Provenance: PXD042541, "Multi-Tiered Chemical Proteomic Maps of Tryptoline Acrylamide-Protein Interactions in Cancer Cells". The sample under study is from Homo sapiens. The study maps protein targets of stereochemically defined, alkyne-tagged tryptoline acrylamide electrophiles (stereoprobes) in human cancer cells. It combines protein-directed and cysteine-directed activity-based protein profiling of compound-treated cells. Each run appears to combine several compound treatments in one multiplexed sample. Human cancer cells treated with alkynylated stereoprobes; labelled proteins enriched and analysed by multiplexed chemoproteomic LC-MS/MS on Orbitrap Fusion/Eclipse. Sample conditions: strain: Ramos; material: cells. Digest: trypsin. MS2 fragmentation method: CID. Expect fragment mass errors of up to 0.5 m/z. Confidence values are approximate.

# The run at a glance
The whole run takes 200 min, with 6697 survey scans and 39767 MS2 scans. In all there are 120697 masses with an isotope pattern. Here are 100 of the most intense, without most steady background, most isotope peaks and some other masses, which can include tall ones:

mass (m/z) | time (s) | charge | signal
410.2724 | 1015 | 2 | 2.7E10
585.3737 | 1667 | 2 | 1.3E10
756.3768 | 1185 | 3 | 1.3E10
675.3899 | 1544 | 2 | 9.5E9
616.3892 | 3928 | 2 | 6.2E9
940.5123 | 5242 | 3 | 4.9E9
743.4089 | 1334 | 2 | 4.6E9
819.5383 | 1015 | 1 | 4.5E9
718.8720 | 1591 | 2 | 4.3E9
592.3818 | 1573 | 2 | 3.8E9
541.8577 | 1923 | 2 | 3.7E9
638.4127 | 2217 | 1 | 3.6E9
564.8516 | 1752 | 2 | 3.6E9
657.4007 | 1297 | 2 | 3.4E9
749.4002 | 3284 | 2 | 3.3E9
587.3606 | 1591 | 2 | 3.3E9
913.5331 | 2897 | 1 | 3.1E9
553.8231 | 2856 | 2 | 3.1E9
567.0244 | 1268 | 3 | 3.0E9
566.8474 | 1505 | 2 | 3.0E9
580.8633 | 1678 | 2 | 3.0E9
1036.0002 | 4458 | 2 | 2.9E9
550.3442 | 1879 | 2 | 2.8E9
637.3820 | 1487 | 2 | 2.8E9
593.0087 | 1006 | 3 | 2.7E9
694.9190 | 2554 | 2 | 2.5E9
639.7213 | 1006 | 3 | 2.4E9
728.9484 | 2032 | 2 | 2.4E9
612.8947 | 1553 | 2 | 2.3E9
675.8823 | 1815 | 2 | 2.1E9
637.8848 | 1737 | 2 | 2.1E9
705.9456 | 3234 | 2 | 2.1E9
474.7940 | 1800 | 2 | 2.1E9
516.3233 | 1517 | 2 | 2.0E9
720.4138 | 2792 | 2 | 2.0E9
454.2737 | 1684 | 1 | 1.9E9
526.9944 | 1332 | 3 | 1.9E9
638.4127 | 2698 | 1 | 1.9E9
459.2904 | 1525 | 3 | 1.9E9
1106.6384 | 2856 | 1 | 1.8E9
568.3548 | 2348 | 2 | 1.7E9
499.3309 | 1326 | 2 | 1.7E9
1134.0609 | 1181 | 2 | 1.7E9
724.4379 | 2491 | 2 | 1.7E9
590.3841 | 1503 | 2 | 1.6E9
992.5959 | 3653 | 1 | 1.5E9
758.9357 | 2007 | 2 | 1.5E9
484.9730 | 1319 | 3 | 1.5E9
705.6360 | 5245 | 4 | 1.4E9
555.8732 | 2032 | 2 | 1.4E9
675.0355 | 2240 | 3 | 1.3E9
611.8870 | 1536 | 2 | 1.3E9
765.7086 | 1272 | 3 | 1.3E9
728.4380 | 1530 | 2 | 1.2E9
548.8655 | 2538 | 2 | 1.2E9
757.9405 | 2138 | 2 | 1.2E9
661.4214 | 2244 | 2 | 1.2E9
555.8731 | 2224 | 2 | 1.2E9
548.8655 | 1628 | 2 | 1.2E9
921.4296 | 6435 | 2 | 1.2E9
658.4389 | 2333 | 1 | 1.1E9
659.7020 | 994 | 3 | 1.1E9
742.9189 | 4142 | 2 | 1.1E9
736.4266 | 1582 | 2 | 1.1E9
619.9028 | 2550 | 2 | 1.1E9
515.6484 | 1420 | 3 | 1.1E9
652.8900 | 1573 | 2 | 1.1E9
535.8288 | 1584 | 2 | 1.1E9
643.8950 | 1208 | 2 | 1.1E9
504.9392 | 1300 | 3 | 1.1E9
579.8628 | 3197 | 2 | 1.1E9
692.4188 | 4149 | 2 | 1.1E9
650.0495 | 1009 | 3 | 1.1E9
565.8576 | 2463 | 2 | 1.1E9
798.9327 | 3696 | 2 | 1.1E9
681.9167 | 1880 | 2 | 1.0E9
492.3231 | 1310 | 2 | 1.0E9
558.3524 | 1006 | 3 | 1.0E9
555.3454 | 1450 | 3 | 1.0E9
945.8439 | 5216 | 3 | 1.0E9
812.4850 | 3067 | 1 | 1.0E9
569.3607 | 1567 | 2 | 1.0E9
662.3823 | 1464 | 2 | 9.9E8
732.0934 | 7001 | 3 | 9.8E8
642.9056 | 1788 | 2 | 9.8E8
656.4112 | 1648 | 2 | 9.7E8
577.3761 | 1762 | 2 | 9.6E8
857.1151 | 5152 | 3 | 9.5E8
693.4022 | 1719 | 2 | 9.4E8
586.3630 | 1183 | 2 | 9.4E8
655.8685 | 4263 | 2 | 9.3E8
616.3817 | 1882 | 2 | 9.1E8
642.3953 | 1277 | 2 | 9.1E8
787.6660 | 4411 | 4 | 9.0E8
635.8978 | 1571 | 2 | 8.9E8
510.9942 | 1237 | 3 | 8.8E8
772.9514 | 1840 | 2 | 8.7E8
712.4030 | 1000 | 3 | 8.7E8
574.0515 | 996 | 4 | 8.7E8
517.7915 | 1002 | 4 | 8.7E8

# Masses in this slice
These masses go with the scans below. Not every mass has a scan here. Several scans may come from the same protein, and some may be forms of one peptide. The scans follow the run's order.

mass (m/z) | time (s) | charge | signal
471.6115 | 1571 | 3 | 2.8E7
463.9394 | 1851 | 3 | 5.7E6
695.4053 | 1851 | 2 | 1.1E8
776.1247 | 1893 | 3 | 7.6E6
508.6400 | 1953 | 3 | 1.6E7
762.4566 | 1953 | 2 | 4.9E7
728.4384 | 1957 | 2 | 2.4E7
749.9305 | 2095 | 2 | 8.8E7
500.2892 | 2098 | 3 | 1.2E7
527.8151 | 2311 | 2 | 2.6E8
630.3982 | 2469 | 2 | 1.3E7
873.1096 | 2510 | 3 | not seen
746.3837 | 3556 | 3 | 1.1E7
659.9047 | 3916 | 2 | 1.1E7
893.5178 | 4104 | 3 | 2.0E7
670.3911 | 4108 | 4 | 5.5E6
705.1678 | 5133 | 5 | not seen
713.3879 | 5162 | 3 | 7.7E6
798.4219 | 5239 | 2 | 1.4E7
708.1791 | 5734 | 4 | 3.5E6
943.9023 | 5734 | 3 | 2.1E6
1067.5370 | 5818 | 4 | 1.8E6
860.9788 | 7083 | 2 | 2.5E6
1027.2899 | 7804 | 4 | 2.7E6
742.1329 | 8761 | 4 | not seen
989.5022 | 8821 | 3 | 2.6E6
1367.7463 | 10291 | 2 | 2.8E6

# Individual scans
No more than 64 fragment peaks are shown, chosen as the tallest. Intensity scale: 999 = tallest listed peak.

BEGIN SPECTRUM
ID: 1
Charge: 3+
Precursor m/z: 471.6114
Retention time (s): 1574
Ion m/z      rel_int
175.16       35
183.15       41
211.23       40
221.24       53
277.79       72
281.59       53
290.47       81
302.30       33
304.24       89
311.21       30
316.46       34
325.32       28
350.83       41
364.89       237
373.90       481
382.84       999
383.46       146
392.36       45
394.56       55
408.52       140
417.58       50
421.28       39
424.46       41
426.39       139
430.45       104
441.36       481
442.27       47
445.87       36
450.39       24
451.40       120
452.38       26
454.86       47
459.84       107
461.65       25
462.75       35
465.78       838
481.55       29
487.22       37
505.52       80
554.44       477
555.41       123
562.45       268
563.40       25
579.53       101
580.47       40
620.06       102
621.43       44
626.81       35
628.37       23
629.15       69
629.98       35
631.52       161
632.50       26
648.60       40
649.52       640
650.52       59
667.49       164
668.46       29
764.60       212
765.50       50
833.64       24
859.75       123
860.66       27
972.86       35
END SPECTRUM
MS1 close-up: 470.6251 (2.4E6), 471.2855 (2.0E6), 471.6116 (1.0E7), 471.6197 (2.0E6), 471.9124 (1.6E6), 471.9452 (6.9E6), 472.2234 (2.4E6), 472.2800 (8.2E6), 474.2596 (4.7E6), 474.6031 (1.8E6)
Top hit: [TMTpro]-SLGSPLLHER, probability 99%
From: TRAF family member-associated NF-kappa-B activator (TANK, Q92844)
Annotated peaks: {"y6 2+": 382.84, "precursor-H2O 3+": 465.78, "b4": 649.52, "b5 2+": 373.90, "y3": 441.36, "y4": 554.44, "b3": 562.45, "b5-H2O 2+": 364.89, "y6": 764.60, "y5": 667.49, "b4-H2O": 631.52, "y7 2+": 426.39, "b6": 859.75, "b6 2+": 430.45, "b9 2+": 620.06, "y2": 304.24, "b2": 505.52, "y4 2+": 277.79, "y3 2+": 221.24, "y6 M+1": 765.50, "y3 M+1": 442.27, "y8 2+": 454.86, "b1": 392.36, "b7": 972.86, "y1": 175.16, "y5 M+1": 668.46, "b6 M+1": 860.66, "b4-H2O M+1": 632.50, "b3 M+1": 563.40}

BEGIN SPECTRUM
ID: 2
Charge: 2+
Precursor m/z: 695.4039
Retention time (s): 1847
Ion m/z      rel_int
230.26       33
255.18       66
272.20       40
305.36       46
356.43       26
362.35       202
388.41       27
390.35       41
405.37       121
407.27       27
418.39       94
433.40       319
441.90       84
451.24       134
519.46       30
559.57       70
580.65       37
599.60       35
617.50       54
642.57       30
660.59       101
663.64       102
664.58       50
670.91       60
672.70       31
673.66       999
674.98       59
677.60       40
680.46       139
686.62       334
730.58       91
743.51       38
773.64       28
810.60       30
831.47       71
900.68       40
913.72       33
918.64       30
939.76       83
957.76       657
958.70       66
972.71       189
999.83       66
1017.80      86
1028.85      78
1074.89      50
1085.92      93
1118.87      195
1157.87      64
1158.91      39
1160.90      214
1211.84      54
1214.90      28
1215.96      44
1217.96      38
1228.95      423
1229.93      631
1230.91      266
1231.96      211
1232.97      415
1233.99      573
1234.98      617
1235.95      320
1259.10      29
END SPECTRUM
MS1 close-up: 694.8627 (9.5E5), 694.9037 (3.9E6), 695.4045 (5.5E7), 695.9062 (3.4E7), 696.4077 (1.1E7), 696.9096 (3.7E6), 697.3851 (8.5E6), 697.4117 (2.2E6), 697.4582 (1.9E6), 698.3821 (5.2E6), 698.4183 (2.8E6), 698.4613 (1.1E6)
Top hit: [TMTpro]-GAPSITSVTPR, probability 99%
From: TRAF family member-associated NF-kappa-B activator (TANK, Q92844)
Annotated peaks: {"y9": 957.76, "precursor-H2O 2+": 686.62, "b2": 433.40, "b1": 362.35, "b9": 1118.87, "a2": 405.37, "y6": 660.59, "b5": 730.58, "b8": 1017.80, "y9-H2O": 939.76, "y10": 1028.85, "y5": 559.57, "y9 M+1": 958.70, "b8-H2O": 999.83, "b4": 617.50, "b10": 1215.96, "b7-H2O": 900.68, "b4-H2O": 599.60, "b7": 918.64, "y6-H2O": 642.57, "y7": 773.64, "y3-NH3": 356.43}

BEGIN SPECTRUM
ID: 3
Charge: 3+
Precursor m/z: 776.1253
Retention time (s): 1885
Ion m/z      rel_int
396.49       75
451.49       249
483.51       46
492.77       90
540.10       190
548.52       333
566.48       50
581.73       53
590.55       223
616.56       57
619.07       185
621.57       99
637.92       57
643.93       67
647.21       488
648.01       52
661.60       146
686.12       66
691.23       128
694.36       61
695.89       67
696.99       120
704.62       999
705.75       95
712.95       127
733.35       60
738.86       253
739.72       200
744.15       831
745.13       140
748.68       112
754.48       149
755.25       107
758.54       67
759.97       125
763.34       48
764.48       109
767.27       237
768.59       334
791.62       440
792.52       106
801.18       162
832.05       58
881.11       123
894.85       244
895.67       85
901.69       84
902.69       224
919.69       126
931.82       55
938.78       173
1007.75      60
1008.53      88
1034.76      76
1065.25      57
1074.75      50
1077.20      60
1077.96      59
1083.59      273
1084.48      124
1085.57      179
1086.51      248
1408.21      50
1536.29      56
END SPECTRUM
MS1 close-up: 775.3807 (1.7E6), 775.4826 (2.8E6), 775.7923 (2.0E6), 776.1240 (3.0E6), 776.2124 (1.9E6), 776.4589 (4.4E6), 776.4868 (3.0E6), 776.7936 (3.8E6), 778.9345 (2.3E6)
Top hit: [TMTpro]-K[TMTpro]NNLTLDQPQDK[TMTpro], probability 99%
From: TRAF family member-associated NF-kappa-B activator (TANK, Q92844)
Annotated peaks: {"b7 2+": 704.62, "b6 2+": 647.21, "y4": 791.62, "b8 2+": 768.59, "y10 2+": 738.86, "y1": 451.49, "b5 2+": 590.55, "b4 2+": 540.10, "b11 2+": 938.78, "y5": 919.69, "b10 2+": 881.11, "y4 M+1": 792.52, "y6": 1034.76, "y4 2+": 396.49, "y3": 694.36, "b6-H2O 2+": 637.92, "y2": 566.48, "b3 2+": 483.51}

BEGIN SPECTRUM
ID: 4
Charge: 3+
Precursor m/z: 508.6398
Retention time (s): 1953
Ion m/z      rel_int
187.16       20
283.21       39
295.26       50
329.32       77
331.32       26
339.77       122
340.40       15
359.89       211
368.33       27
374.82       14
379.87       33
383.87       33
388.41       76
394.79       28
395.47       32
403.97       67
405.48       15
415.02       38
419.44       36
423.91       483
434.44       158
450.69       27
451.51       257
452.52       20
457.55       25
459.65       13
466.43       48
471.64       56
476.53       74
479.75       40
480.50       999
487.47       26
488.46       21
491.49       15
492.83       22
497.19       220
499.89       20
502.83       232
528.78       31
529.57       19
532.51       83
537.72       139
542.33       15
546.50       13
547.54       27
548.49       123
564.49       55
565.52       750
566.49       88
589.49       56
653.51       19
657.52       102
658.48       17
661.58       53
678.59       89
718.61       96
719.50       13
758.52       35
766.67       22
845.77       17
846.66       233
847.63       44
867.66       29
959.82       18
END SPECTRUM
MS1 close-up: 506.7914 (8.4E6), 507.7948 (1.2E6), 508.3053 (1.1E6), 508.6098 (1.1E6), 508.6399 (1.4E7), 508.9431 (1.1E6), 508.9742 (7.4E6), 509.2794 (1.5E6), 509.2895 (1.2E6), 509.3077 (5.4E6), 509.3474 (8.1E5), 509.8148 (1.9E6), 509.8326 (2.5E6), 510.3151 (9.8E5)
Top hit: [TMTpro]-NIGEQLNK[TMTpro], probability 99%
From: TRAF family member-associated NF-kappa-B activator (TANK, Q92844)
Annotated peaks: {"b6 2+": 480.50, "y2": 565.52, "b5 2+": 423.91, "y1": 451.51, "b5": 846.66, "precursor-H2O 3+": 502.83, "y6 2+": 497.19, "b4 2+": 359.89, "y1-NH3": 434.44, "b7 2+": 537.72, "y2-NH3": 548.49, "y3 2+": 339.77, "b4": 718.61, "y3": 678.59, "y2 M+1": 566.49, "b2": 532.51, "y4 2+": 403.97, "b3": 589.49, "y3-NH3": 661.58, "b5 M+1": 847.63, "b1": 419.44, "y2-H2O": 547.54, "y1 M+1": 452.52, "b4 M+1": 719.50}

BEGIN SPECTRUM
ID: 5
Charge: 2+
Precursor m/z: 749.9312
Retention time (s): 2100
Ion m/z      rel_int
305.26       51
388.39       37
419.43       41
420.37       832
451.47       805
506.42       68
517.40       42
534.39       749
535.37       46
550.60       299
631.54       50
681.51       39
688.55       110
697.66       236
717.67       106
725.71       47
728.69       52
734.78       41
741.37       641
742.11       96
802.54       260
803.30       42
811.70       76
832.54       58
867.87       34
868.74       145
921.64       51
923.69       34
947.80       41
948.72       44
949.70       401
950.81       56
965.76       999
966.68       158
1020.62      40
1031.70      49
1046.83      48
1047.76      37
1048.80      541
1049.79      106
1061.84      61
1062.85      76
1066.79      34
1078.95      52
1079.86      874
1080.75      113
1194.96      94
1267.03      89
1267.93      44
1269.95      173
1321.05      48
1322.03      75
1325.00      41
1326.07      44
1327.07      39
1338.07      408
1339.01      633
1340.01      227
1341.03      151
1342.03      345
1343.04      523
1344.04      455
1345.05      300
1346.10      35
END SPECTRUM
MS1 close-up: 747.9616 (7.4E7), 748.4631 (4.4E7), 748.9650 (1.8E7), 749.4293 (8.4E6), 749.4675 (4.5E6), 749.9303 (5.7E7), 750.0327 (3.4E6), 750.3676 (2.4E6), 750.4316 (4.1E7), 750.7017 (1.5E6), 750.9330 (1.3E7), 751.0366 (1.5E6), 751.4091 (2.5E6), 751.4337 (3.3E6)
Top hit: [TMTpro]-DNPGNFVK[TMTpro], probability 99%
From: TRAF family member-associated NF-kappa-B activator (TANK, Q92844)
Annotated peaks: {"y6": 965.76, "y7": 1079.86, "b1": 420.37, "y1": 451.47, "b2": 534.39, "precursor-H2O 2+": 741.37, "b7": 1048.80, "b6": 949.70, "y2": 550.60, "b5": 802.54, "y3": 697.66, "y6 M+1": 966.68, "y5": 868.74, "y7 M+1": 1080.75, "b4": 688.55, "b7 M+1": 1049.79, "y7-NH3": 1062.85, "y4": 811.70, "a2": 506.42, "y7-H2O": 1061.84, "b6 M+1": 950.81, "a6": 921.64, "b3": 631.54, "b7-NH3": 1031.70, "b2 M+1": 535.37, "y6-NH3": 948.72, "b2-NH3": 517.40, "y6-H2O": 947.80}

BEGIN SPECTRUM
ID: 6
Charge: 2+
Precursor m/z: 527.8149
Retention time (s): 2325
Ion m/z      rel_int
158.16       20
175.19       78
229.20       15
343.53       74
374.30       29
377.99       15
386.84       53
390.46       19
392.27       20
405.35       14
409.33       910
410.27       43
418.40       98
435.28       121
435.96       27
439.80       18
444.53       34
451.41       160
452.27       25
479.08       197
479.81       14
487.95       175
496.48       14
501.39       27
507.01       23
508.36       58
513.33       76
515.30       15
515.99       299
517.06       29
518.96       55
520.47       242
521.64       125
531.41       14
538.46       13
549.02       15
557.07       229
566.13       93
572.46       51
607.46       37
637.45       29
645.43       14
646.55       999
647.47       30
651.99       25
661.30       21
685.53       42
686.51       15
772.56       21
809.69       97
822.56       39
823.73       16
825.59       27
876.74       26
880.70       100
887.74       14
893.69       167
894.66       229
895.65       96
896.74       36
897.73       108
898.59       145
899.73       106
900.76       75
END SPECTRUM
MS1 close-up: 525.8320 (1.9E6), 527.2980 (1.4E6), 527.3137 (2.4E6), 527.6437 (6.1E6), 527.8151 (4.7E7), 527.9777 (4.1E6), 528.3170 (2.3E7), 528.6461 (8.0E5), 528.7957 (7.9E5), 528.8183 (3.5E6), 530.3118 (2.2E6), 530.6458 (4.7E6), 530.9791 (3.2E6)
Top hit: unknown

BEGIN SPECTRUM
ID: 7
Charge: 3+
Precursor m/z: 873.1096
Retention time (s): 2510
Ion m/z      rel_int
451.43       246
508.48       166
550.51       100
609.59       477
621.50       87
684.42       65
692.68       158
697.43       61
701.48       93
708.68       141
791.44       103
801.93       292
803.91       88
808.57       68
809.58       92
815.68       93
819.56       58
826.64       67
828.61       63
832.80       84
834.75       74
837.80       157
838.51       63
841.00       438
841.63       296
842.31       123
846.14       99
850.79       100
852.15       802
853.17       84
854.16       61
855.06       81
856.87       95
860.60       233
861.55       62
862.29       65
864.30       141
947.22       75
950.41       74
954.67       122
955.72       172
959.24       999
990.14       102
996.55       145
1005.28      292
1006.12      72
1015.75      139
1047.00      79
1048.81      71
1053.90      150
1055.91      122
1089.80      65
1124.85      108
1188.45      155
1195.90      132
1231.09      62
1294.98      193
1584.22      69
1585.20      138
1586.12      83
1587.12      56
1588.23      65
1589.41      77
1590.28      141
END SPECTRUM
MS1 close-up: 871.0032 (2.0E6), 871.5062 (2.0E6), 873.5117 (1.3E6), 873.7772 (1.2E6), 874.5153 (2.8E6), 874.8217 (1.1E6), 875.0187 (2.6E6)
Top hit: NQGC[Carbamidomethyl]QLPGSSHSFQGPNLVTGK[TMTpro], probability 99%
From: RNA polymerase II-associated protein 1 (RPAP1, Q9BWH6)
Annotated peaks: {"y16 2+": 959.24, "y3": 609.59, "b19 2+": 1005.28, "y1": 451.43, "b18 2+": 955.72, "y2": 508.48, "y20 2+": 1188.45, "y4": 708.68, "y17 2+ or y7-NH3": 1015.75, "b16 2+": 842.31, "b20 2+": 1055.91, "b6": 701.48, "b6-NH3": 684.42, "y8": 1089.80}

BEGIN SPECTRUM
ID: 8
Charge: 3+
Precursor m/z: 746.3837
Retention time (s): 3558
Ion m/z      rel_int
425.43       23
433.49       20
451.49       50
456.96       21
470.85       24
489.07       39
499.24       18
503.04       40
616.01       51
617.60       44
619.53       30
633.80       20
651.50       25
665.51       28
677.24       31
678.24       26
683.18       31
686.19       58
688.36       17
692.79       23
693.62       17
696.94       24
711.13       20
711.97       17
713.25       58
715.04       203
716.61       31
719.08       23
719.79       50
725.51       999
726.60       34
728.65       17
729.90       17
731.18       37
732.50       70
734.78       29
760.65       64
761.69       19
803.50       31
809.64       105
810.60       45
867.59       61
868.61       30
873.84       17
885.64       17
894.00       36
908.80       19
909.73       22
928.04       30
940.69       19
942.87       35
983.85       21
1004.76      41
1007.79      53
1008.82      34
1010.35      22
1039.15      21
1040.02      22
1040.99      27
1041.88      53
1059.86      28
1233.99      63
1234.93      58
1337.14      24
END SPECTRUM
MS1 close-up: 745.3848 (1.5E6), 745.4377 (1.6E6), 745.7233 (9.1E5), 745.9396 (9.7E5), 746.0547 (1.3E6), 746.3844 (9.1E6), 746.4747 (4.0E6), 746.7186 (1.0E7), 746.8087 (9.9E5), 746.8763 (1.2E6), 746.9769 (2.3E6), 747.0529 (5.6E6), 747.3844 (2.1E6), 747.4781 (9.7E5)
Top hit: [TMTpro]-M[Oxidation]QTADHPEVVPFLYNR, probability 90%
From: Death domain-associated protein 6 (DAXX, Q9UER7)
Annotated peaks: {"b10 2+": 715.04, "y6": 809.64, "y10": 1233.99, "b5": 867.59, "y11 2+": 686.19, "y10 M+1": 1234.93, "y8": 1007.79, "b8 2+": 616.01, "y6 M+1": 810.60, "y10 2+": 617.60, "b6": 1004.76, "y8 M+1": 1008.82, "b5 M+1": 868.61, "b9 2+": 665.51}

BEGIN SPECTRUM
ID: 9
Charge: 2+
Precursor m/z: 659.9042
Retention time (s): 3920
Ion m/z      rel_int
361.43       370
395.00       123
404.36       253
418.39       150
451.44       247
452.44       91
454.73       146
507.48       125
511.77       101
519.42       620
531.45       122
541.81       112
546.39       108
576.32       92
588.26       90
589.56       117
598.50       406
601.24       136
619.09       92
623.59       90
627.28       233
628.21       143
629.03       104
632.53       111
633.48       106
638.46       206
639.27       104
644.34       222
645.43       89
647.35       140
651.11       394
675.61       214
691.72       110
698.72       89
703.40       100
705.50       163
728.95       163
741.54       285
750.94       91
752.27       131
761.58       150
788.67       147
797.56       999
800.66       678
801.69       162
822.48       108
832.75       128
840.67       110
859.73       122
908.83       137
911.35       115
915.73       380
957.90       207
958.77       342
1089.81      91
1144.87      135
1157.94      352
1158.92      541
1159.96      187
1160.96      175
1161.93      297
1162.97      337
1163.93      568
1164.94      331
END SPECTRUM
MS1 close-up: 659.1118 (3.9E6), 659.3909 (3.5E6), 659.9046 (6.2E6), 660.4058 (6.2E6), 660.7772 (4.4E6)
Top hit: [TMTpro]-VDGVIATAIR, probability 99%
From: RNA polymerase II-associated protein 1 (RPAP1, Q9BWH6)
Annotated peaks: {"y8": 800.66, "b2": 519.42, "precursor-H2O 2+": 651.11, "y9": 915.73, "b1": 404.36, "y6": 644.34, "b4": 675.61, "y8 M+1": 801.69, "b5": 788.67, "b9": 1144.87, "y5": 531.45, "b6": 859.73, "b3": 576.32, "y6 M+1": 645.43}

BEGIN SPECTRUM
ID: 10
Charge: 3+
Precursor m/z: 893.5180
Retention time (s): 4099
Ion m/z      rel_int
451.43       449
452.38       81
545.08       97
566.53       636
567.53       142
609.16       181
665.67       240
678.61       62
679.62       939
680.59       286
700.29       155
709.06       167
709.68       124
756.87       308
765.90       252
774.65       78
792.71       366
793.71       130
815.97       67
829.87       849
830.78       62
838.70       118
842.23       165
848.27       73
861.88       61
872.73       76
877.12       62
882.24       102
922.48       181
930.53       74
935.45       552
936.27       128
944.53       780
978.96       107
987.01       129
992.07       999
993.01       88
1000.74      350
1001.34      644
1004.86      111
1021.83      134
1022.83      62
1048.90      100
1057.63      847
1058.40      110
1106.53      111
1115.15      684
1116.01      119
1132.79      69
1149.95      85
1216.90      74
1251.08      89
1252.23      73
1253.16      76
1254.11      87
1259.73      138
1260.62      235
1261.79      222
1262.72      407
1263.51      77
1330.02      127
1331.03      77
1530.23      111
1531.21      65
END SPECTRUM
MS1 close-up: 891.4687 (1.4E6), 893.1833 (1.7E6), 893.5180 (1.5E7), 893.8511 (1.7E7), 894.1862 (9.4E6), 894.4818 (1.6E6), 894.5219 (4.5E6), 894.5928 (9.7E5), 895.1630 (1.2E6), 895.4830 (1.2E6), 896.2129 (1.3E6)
Top hit: [TMTpro]-IREQQEQLSLQQTIIDK[TMTpro], probability 99%
From: TRAF family member-associated NF-kappa-B activator (TANK, Q92844)
Annotated peaks: {"y3": 679.62, "b11 2+": 829.87, "y2": 566.53, "y1": 451.43, "y4": 792.71, "b14 2+": 1000.74, "y3 M+1": 680.59, "b10 2+": 765.90, "b8 2+": 665.67, "b7 2+": 609.16, "b9 2+": 709.06, "y2 M+1": 567.53, "y6": 1021.83, "y4 M+1": 793.71, "b8": 1330.02, "b6 2+": 545.08, "y7": 1149.95, "y1 M+1": 452.38, "y4-H2O": 774.65, "b8 M+1": 1331.03, "b7": 1216.90, "y7-NH3": 1132.79, "y6 M+1": 1022.83}

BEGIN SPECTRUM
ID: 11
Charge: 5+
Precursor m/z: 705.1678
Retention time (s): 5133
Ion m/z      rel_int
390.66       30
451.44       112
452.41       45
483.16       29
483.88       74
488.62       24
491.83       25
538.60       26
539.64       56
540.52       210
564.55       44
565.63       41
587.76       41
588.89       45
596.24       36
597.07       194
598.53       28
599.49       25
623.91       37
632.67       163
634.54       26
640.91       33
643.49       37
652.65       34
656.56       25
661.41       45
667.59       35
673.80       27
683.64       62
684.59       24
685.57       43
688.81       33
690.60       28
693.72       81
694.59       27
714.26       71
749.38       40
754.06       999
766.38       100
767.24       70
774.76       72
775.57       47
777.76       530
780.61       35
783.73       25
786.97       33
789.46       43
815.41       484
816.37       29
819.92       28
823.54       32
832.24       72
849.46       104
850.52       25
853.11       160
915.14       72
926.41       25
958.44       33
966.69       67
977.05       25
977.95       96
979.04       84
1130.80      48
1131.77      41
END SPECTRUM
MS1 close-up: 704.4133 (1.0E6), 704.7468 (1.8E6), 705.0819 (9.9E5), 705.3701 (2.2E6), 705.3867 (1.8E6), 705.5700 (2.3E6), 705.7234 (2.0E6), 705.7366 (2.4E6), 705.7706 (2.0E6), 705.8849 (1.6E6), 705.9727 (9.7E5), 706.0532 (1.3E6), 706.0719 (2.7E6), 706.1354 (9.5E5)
Top hit: [TMTpro]-FSLQGELLAPDVDLPTHLGLHHHGEEAER, probability 80%
From: RNA polymerase II-associated protein 1 (RPAP1, Q9BWH6), if the peptide is right
Annotated peaks: {"y20 3+": 754.06, "y21 3+": 777.76, "y22 3+": 815.41, "b7 2+": 540.52, "b8 2+": 597.07, "b9 2+": 632.67, "y23 3+": 853.11, "b6": 966.69, "b4": 780.61, "b3": 652.65, "b3-H2O": 634.54}

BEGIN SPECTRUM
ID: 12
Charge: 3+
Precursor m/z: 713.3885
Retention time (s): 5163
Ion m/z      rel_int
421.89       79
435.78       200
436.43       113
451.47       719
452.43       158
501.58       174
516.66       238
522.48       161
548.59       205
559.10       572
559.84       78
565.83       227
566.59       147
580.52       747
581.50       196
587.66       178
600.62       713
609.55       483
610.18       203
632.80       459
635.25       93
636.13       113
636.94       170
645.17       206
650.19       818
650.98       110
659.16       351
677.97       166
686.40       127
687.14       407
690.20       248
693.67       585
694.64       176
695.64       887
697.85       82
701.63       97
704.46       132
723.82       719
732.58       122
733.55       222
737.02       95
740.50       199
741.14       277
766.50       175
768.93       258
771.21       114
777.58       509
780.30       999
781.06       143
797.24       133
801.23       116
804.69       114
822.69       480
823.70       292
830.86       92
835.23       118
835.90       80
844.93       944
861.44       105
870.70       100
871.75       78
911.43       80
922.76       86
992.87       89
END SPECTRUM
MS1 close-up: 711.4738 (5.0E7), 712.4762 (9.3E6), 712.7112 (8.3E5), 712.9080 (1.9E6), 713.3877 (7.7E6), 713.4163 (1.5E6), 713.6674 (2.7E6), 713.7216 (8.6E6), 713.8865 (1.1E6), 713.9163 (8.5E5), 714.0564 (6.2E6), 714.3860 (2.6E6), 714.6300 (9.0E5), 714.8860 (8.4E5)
Top hit: [TMTpro]-EWLHMDTVELEK[TMTpro], probability 99%
From: RNA polymerase II-associated protein 1 (RPAP1, Q9BWH6)
Annotated peaks: {"b10 2+": 780.30, "y2": 580.52, "y1": 451.47, "b9 2+": 723.82, "b7-H2O 2+": 600.62, "y3": 693.67, "b6 2+": 559.10, "b7 2+": 609.55, "y4": 822.69, "b8 2+": 659.16, "y4 M+1": 823.70, "b3": 733.55, "y2 M+1": 581.50, "y3 M+1": 694.64, "b5 2+": 501.58, "y1 M+1": 452.43, "b10-H2O 2+": 771.21, "b4": 870.70, "y8 2+": 635.25}

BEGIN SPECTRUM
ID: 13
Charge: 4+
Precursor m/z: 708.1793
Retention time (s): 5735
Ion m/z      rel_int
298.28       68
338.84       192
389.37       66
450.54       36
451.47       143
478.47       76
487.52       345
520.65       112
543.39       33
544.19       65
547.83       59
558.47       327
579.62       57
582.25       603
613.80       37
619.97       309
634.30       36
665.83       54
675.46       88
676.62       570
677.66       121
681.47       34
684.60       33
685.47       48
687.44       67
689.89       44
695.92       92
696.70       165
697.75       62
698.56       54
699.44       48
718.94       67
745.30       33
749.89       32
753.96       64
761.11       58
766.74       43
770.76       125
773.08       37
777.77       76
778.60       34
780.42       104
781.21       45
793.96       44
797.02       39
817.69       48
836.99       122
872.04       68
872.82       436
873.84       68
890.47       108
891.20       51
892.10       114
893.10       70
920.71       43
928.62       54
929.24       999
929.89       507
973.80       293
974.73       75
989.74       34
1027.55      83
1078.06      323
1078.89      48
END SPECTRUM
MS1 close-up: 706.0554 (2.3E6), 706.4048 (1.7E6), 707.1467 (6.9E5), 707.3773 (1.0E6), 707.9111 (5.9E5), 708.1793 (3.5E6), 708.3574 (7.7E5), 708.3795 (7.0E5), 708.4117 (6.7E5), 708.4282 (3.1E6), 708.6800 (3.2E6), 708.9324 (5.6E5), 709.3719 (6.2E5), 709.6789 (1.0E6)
Top hit: [TMTpro]-DK[TMTpro]LEPEAPALALPVTPQK[TMTpro], probability 99%
From: RNA polymerase II-associated protein 1 (RPAP1, Q9BWH6)
Annotated peaks: {"b12 2+": 929.24, "y3": 676.62, "b11 2+": 872.82, "y6 2+": 487.52, "b15 2+": 1078.06, "y6": 973.80, "y3 2+": 338.84, "b7 2+": 696.70, "y1": 451.47, "b10 2+": 836.99, "y3 M+1": 677.66, "b9 2+": 780.42, "b14 2+": 1027.55, "y4": 777.77, "y6 M+1": 974.73, "y16 2+": 989.74, "y4 M+1": 778.60}

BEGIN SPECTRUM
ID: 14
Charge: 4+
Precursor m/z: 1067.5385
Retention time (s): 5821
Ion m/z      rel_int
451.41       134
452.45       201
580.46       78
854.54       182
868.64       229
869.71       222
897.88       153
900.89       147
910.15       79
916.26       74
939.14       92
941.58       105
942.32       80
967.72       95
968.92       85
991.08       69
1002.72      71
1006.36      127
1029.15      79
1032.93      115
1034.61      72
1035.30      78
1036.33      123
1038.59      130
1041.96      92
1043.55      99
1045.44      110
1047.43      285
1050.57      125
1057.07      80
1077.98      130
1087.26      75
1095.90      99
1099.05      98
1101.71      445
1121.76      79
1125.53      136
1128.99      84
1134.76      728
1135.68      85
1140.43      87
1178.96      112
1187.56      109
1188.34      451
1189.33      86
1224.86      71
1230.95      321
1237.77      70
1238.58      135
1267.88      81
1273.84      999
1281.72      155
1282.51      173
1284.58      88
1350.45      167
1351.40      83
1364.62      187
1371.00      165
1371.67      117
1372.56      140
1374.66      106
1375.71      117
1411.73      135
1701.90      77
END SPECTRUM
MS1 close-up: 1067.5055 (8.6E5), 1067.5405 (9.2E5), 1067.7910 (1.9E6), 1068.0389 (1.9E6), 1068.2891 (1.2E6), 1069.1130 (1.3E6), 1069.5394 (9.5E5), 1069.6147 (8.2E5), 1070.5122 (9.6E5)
Top hit: [TMTpro]-FPPMDNDSTFLHSTPERPGILSPATSEAVC[Carbamidomethyl]QEK[TMTpro], probability 90%
From: TRAF family member-associated NF-kappa-B activator (TANK, Q92844)
Annotated peaks: {"y4": 868.64, "b1": 452.45, "b13 2+": 897.88, "b22 2+": 1372.56, "y1": 451.41, "y6": 1038.59, "y5": 967.72, "b7": 1121.76, "y2": 580.46, "b26 3+": 1034.61}

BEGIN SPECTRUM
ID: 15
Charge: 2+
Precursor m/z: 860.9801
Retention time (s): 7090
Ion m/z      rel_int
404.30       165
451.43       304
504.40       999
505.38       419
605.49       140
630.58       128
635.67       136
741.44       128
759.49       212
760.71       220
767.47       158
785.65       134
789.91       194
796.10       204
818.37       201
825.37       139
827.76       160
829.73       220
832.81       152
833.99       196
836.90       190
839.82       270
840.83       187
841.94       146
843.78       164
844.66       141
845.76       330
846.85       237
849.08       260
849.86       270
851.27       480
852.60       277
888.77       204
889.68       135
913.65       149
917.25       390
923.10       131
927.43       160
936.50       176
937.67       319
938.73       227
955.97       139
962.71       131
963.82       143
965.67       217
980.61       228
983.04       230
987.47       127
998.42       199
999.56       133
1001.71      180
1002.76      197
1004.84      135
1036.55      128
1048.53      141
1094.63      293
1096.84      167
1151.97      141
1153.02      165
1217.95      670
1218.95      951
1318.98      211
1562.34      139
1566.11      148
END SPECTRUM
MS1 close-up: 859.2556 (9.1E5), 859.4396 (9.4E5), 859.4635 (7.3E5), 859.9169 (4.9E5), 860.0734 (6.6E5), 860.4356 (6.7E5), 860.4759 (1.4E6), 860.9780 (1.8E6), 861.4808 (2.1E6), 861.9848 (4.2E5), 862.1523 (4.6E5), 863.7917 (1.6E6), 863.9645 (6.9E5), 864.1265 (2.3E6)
Top hit: [TMTpro]-VLLEELTDPTMR, probability 95%
From: Ankyrin repeat and SAM domain-containing protein 1A (ANKS1A, Q92625)
Annotated peaks: {"y4": 504.40, "b8": 1217.95, "y4 M+1": 505.38, "b4": 759.49, "b5": 888.77, "b6": 1001.71, "b1": 404.30, "b5 M+1": 889.68, "y8": 962.71, "b3": 630.58}

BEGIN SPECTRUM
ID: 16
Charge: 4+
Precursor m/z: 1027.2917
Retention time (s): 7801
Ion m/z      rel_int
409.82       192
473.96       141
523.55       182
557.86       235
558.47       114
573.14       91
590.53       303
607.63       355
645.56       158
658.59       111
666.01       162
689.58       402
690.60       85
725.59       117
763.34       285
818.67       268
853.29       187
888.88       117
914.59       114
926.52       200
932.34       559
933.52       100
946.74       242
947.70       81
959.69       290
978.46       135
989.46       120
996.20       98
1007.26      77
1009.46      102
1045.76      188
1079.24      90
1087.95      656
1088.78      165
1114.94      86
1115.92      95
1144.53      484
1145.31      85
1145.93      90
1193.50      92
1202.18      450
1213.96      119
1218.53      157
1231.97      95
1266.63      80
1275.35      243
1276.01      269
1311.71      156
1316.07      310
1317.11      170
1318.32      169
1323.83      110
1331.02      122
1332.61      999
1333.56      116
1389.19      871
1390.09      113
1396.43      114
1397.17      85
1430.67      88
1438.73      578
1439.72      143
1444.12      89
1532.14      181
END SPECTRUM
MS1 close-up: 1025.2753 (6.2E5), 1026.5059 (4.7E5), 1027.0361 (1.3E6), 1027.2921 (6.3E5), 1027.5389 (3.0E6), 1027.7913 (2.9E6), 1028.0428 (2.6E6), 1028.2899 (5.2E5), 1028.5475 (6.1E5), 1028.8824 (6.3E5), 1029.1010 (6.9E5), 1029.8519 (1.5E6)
Top hit: [TMTpro]-GIDVEQVSVVINFDLPVDK[TMTpro]DGNPDNETYLHR, probability 99%
From: ATP-dependent RNA helicase DDX19A (DDX19A, Q9NUU7) (or a close relative)
Annotated peaks: {"y20 2+": 1332.61, "y21 2+": 1389.19, "y16 2+": 1087.95, "y13 2+": 932.34, "y17 2+": 1144.53, "y5 or b4": 689.58, "b3": 590.53, "b5 or y6": 818.67, "y19 2+": 1275.35, "b6": 946.74, "y21 3+": 926.52, "b7": 1045.76, "b10": 1331.02, "y20 3+": 888.88, "y7-H2O": 914.59, "b20 2+": 1396.43, "y11 2+": 658.59, "b9": 1231.97, "y9 2+": 573.14, "b11": 1444.12, "y12": 1430.67, "b6 M+1": 947.70}

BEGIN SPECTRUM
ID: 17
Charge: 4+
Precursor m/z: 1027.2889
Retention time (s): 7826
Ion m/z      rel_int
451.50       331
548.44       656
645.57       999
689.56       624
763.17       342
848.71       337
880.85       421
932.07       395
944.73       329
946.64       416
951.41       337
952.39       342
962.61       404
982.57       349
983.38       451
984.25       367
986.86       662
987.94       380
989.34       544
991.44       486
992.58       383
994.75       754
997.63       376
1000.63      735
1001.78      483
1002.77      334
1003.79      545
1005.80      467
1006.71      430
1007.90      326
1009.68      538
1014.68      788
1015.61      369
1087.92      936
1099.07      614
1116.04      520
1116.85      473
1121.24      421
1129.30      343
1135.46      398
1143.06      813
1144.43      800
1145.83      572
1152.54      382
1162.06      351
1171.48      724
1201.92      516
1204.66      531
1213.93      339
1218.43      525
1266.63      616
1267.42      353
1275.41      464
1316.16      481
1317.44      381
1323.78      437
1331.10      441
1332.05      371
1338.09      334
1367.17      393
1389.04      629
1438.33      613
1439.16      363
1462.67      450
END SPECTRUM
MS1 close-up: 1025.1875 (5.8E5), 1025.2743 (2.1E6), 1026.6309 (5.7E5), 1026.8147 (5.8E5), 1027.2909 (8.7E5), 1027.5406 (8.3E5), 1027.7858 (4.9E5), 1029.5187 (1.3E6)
Same precursor as scan 16 and at about the same time. Recurring here: that scan's b6, y16 2+, y19 2+ and y21 2+.
Top hit: [TMTpro]-GIDVEQVSVVINFDLPVDK[TMTpro]DGNPDNETYLHR, probability 85% / [TMTpro]-QLQAINAM[Oxidation]IDPDGTLEALNNMGFPSAMLPSPPK[TMTpro], probability 5%
More than one peptide fits the precursor and some of the fragments.
From: ATP-dependent RNA helicase DDX19A (DDX19A, Q9NUU7) (or a close relative)
Annotated peaks (best match): {"y16 2+": 1087.92, "y17 2+ or y9": 1144.43, "y21 2+": 1389.04, "y5 or b4": 689.56, "y22 2+": 1438.33, "y18 2+": 1201.92, "y19 2+": 1275.41, "b6": 946.64}

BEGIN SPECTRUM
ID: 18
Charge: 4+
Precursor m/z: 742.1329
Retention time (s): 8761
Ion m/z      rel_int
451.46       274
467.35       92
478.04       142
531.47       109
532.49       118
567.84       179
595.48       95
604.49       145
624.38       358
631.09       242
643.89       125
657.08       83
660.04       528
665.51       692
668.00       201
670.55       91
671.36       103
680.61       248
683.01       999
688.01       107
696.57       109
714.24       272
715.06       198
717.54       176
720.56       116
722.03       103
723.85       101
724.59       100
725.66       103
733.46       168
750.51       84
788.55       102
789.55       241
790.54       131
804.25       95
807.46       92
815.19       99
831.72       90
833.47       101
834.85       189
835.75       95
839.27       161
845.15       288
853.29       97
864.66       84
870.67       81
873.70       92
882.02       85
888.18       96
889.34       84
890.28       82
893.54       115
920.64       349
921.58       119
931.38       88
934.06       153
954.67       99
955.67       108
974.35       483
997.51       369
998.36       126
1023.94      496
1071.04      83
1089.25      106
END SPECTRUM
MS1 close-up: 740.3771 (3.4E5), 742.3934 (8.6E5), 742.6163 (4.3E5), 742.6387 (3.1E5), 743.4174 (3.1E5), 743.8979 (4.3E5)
Top hit: [TMTpro]-LLLNGFDDVHFLGSNVMEEQDLR, probability 90%
From: Ankyrin repeat and SAM domain-containing protein 1A (ANKS1A, Q92625)
Annotated peaks: {"b16 2+": 1023.94, "b15 2+": 974.35, "y7": 920.64, "b12 2+": 845.15, "y6": 789.55, "y6 M+1": 790.54, "y7 M+1": 921.58, "y4 or b2": 531.47, "b17 2+": 1089.25, "b11 2+": 788.55, "b13 2+": 873.70}

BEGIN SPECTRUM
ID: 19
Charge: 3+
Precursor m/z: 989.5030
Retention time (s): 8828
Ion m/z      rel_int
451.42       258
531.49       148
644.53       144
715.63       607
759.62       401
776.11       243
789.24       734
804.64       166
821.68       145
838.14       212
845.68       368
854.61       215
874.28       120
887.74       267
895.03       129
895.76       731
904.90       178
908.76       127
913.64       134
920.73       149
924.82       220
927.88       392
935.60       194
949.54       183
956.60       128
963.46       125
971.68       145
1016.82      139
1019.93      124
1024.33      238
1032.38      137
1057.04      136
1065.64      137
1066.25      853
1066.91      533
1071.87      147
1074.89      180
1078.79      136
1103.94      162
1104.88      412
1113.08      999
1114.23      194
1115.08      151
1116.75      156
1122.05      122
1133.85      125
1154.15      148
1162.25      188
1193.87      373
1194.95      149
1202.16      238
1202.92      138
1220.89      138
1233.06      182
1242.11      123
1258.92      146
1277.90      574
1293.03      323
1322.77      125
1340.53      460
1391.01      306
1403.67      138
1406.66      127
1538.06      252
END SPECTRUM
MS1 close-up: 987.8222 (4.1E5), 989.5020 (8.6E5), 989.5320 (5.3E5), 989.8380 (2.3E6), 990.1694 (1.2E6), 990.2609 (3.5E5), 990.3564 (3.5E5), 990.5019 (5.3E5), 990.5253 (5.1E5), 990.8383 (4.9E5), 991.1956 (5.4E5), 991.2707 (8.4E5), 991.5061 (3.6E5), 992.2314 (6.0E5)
Top hit: [TMTpro]-LLLN[Deamidated]GFDDVHFLGSNVMEEQDLR, probability 98%
From: Ankyrin repeat and SAM domain-containing protein 1A (ANKS1A, Q92625)
Annotated peaks: {"b11 2+": 789.24, "b10 2+": 715.63, "y11": 1277.90, "b21 2+": 1340.53, "y19 2+": 1104.88, "b4": 759.62, "b8": 1193.87, "b12 2+": 845.68, "b9": 1293.03, "y12": 1391.01, "y15 2+": 887.74, "y13": 1538.06, "b16 2+": 1024.33, "y14 2+": 838.14, "y20 2+": 1162.25, "y9-NH3": 1116.75, "y7": 920.73, "b8 M+1": 1194.95, "y4": 531.49, "y10": 1220.89, "b7": 1078.79, "b14-H2O 2+": 908.76, "y9": 1133.85, "y8": 1019.93, "b13 2+": 874.28}

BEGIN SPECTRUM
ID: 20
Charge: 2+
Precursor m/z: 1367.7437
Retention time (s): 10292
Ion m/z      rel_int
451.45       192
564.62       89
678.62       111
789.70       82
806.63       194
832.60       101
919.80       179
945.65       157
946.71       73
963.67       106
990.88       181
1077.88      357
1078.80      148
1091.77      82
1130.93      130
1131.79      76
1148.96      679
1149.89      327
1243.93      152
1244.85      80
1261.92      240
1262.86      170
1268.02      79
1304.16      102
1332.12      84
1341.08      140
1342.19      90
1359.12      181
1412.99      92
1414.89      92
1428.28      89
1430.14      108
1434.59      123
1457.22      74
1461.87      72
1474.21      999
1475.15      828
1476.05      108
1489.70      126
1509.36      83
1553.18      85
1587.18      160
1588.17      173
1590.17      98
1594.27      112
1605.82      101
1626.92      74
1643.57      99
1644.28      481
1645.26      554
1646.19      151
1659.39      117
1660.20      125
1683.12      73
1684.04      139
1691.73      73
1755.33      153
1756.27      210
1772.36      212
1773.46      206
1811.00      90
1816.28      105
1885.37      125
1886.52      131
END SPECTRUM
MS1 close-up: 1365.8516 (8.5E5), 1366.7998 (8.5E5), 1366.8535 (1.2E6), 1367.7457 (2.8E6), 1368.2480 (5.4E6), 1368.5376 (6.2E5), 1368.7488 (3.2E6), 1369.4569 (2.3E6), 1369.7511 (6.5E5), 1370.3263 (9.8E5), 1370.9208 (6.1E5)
Top hit: TEETLFEIQGIDPIASAIQNLK[TMTpro], probability 99%
From: TRAF family member-associated NF-kappa-B activator (TANK, Q92844)
Annotated peaks: {"y11": 1474.21, "y11 M+1": 1475.15, "y8": 1148.96, "y13 M+1": 1645.26, "y13": 1644.28, "y7": 1077.88, "y8 M+1": 1149.89, "b11 or y9": 1261.92, "y14": 1772.36, "y14 M+1": 1773.46, "y4": 806.63, "y1": 451.45, "y6": 990.88, "y5": 919.80, "y12 or b14": 1587.18, "b8-H2O": 945.65, "y14-NH3": 1755.33, "y7 M+1": 1078.80, "y10-H2O": 1341.08, "y15 M+1": 1886.52, "b10-H2O or y8-H2O": 1130.93, "y15": 1885.37, "y3": 678.62, "b8": 963.67, "b17": 1816.28, "b7-H2O": 832.60, "y10-H2O M+1": 1342.19, "y2": 564.62, "y4-NH3": 789.70, "b9": 1091.77, "y11-NH3": 1457.22, "b8-H2O M+1": 946.71}

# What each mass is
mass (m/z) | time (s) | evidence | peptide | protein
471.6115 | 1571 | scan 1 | [TMTpro]-SLGSPLLHER | TANK
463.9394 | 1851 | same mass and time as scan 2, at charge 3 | [TMTpro]-GAPSITSVTPR | TANK
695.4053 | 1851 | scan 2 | [TMTpro]-GAPSITSVTPR | TANK
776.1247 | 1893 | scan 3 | [TMTpro]-K[TMTpro]NNLTLDQPQDK[TMTpro] | TANK
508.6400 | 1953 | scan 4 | [TMTpro]-NIGEQLNK[TMTpro] | TANK
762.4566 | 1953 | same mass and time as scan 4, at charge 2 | [TMTpro]-NIGEQLNK[TMTpro] | TANK
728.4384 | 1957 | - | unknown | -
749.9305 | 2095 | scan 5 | [TMTpro]-DNPGNFVK[TMTpro] | TANK
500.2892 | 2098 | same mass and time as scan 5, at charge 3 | [TMTpro]-DNPGNFVK[TMTpro] | TANK
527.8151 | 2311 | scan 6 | unknown | -
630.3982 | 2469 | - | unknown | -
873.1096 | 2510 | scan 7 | NQGC[Carbamidomethyl]QLPGSSHSFQGPNLVTGK[TMTpro] | RPAP1
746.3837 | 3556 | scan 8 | [TMTpro]-M[Oxidation]QTADHPEVVPFLYNR | DAXX
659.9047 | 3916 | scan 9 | [TMTpro]-VDGVIATAIR | RPAP1
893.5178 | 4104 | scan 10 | [TMTpro]-IREQQEQLSLQQTIIDK[TMTpro] | TANK
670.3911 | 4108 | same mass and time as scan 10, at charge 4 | [TMTpro]-IREQQEQLSLQQTIIDK[TMTpro] | TANK
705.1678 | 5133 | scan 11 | [TMTpro]-FSLQGELLAPDVDLPTHLGLHHHGEEAER (uncertain) | RPAP1, if the peptide is right
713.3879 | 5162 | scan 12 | [TMTpro]-EWLHMDTVELEK[TMTpro] | RPAP1
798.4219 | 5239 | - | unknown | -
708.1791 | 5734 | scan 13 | [TMTpro]-DK[TMTpro]LEPEAPALALPVTPQK[TMTpro] | RPAP1
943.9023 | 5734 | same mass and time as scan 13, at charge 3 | [TMTpro]-DK[TMTpro]LEPEAPALALPVTPQK[TMTpro] | RPAP1
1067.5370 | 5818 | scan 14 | [TMTpro]-FPPMDNDSTFLHSTPERPGILSPATSEAVC[Carbamidomethyl]QEK[TMTpro] | TANK
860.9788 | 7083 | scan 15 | [TMTpro]-VLLEELTDPTMR | ANKS1A
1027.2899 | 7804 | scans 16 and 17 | [TMTpro]-GIDVEQVSVVINFDLPVDK[TMTpro]DGNPDNETYLHR | DDX19A (or a close relative)
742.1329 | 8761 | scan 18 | [TMTpro]-LLLNGFDDVHFLGSNVMEEQDLR | ANKS1A
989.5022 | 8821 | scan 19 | [TMTpro]-LLLN[Deamidated]GFDDVHFLGSNVMEEQDLR | ANKS1A
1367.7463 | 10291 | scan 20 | TEETLFEIQGIDPIASAIQNLK[TMTpro] | TANK

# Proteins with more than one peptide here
- Scans 1, 2, 3, 4, 5, 10, 14 and 20: 8 peptides of TRAF family member-associated NF-kappa-B activator (TANK, Q92844). These scans cover residues 4-11, 41-57, 86-97, 126-135, 205-215, 236-268 and 275-304 of its 425 residues.
- Scans 7, 9, 12 and 13: 4 peptides of RNA polymerase II-associated protein 1 (RPAP1, Q9BWH6). These scans cover residues 192-213, 307-336 and 455-464 of its 1393 residues. Scan 11 may belong here too.
- Scans 15, 18 and 19: 2 peptides of Ankyrin repeat and SAM domain-containing protein 1A (ANKS1A, Q92625). These scans cover residues 167-178 and 717-739 of its 1134 residues.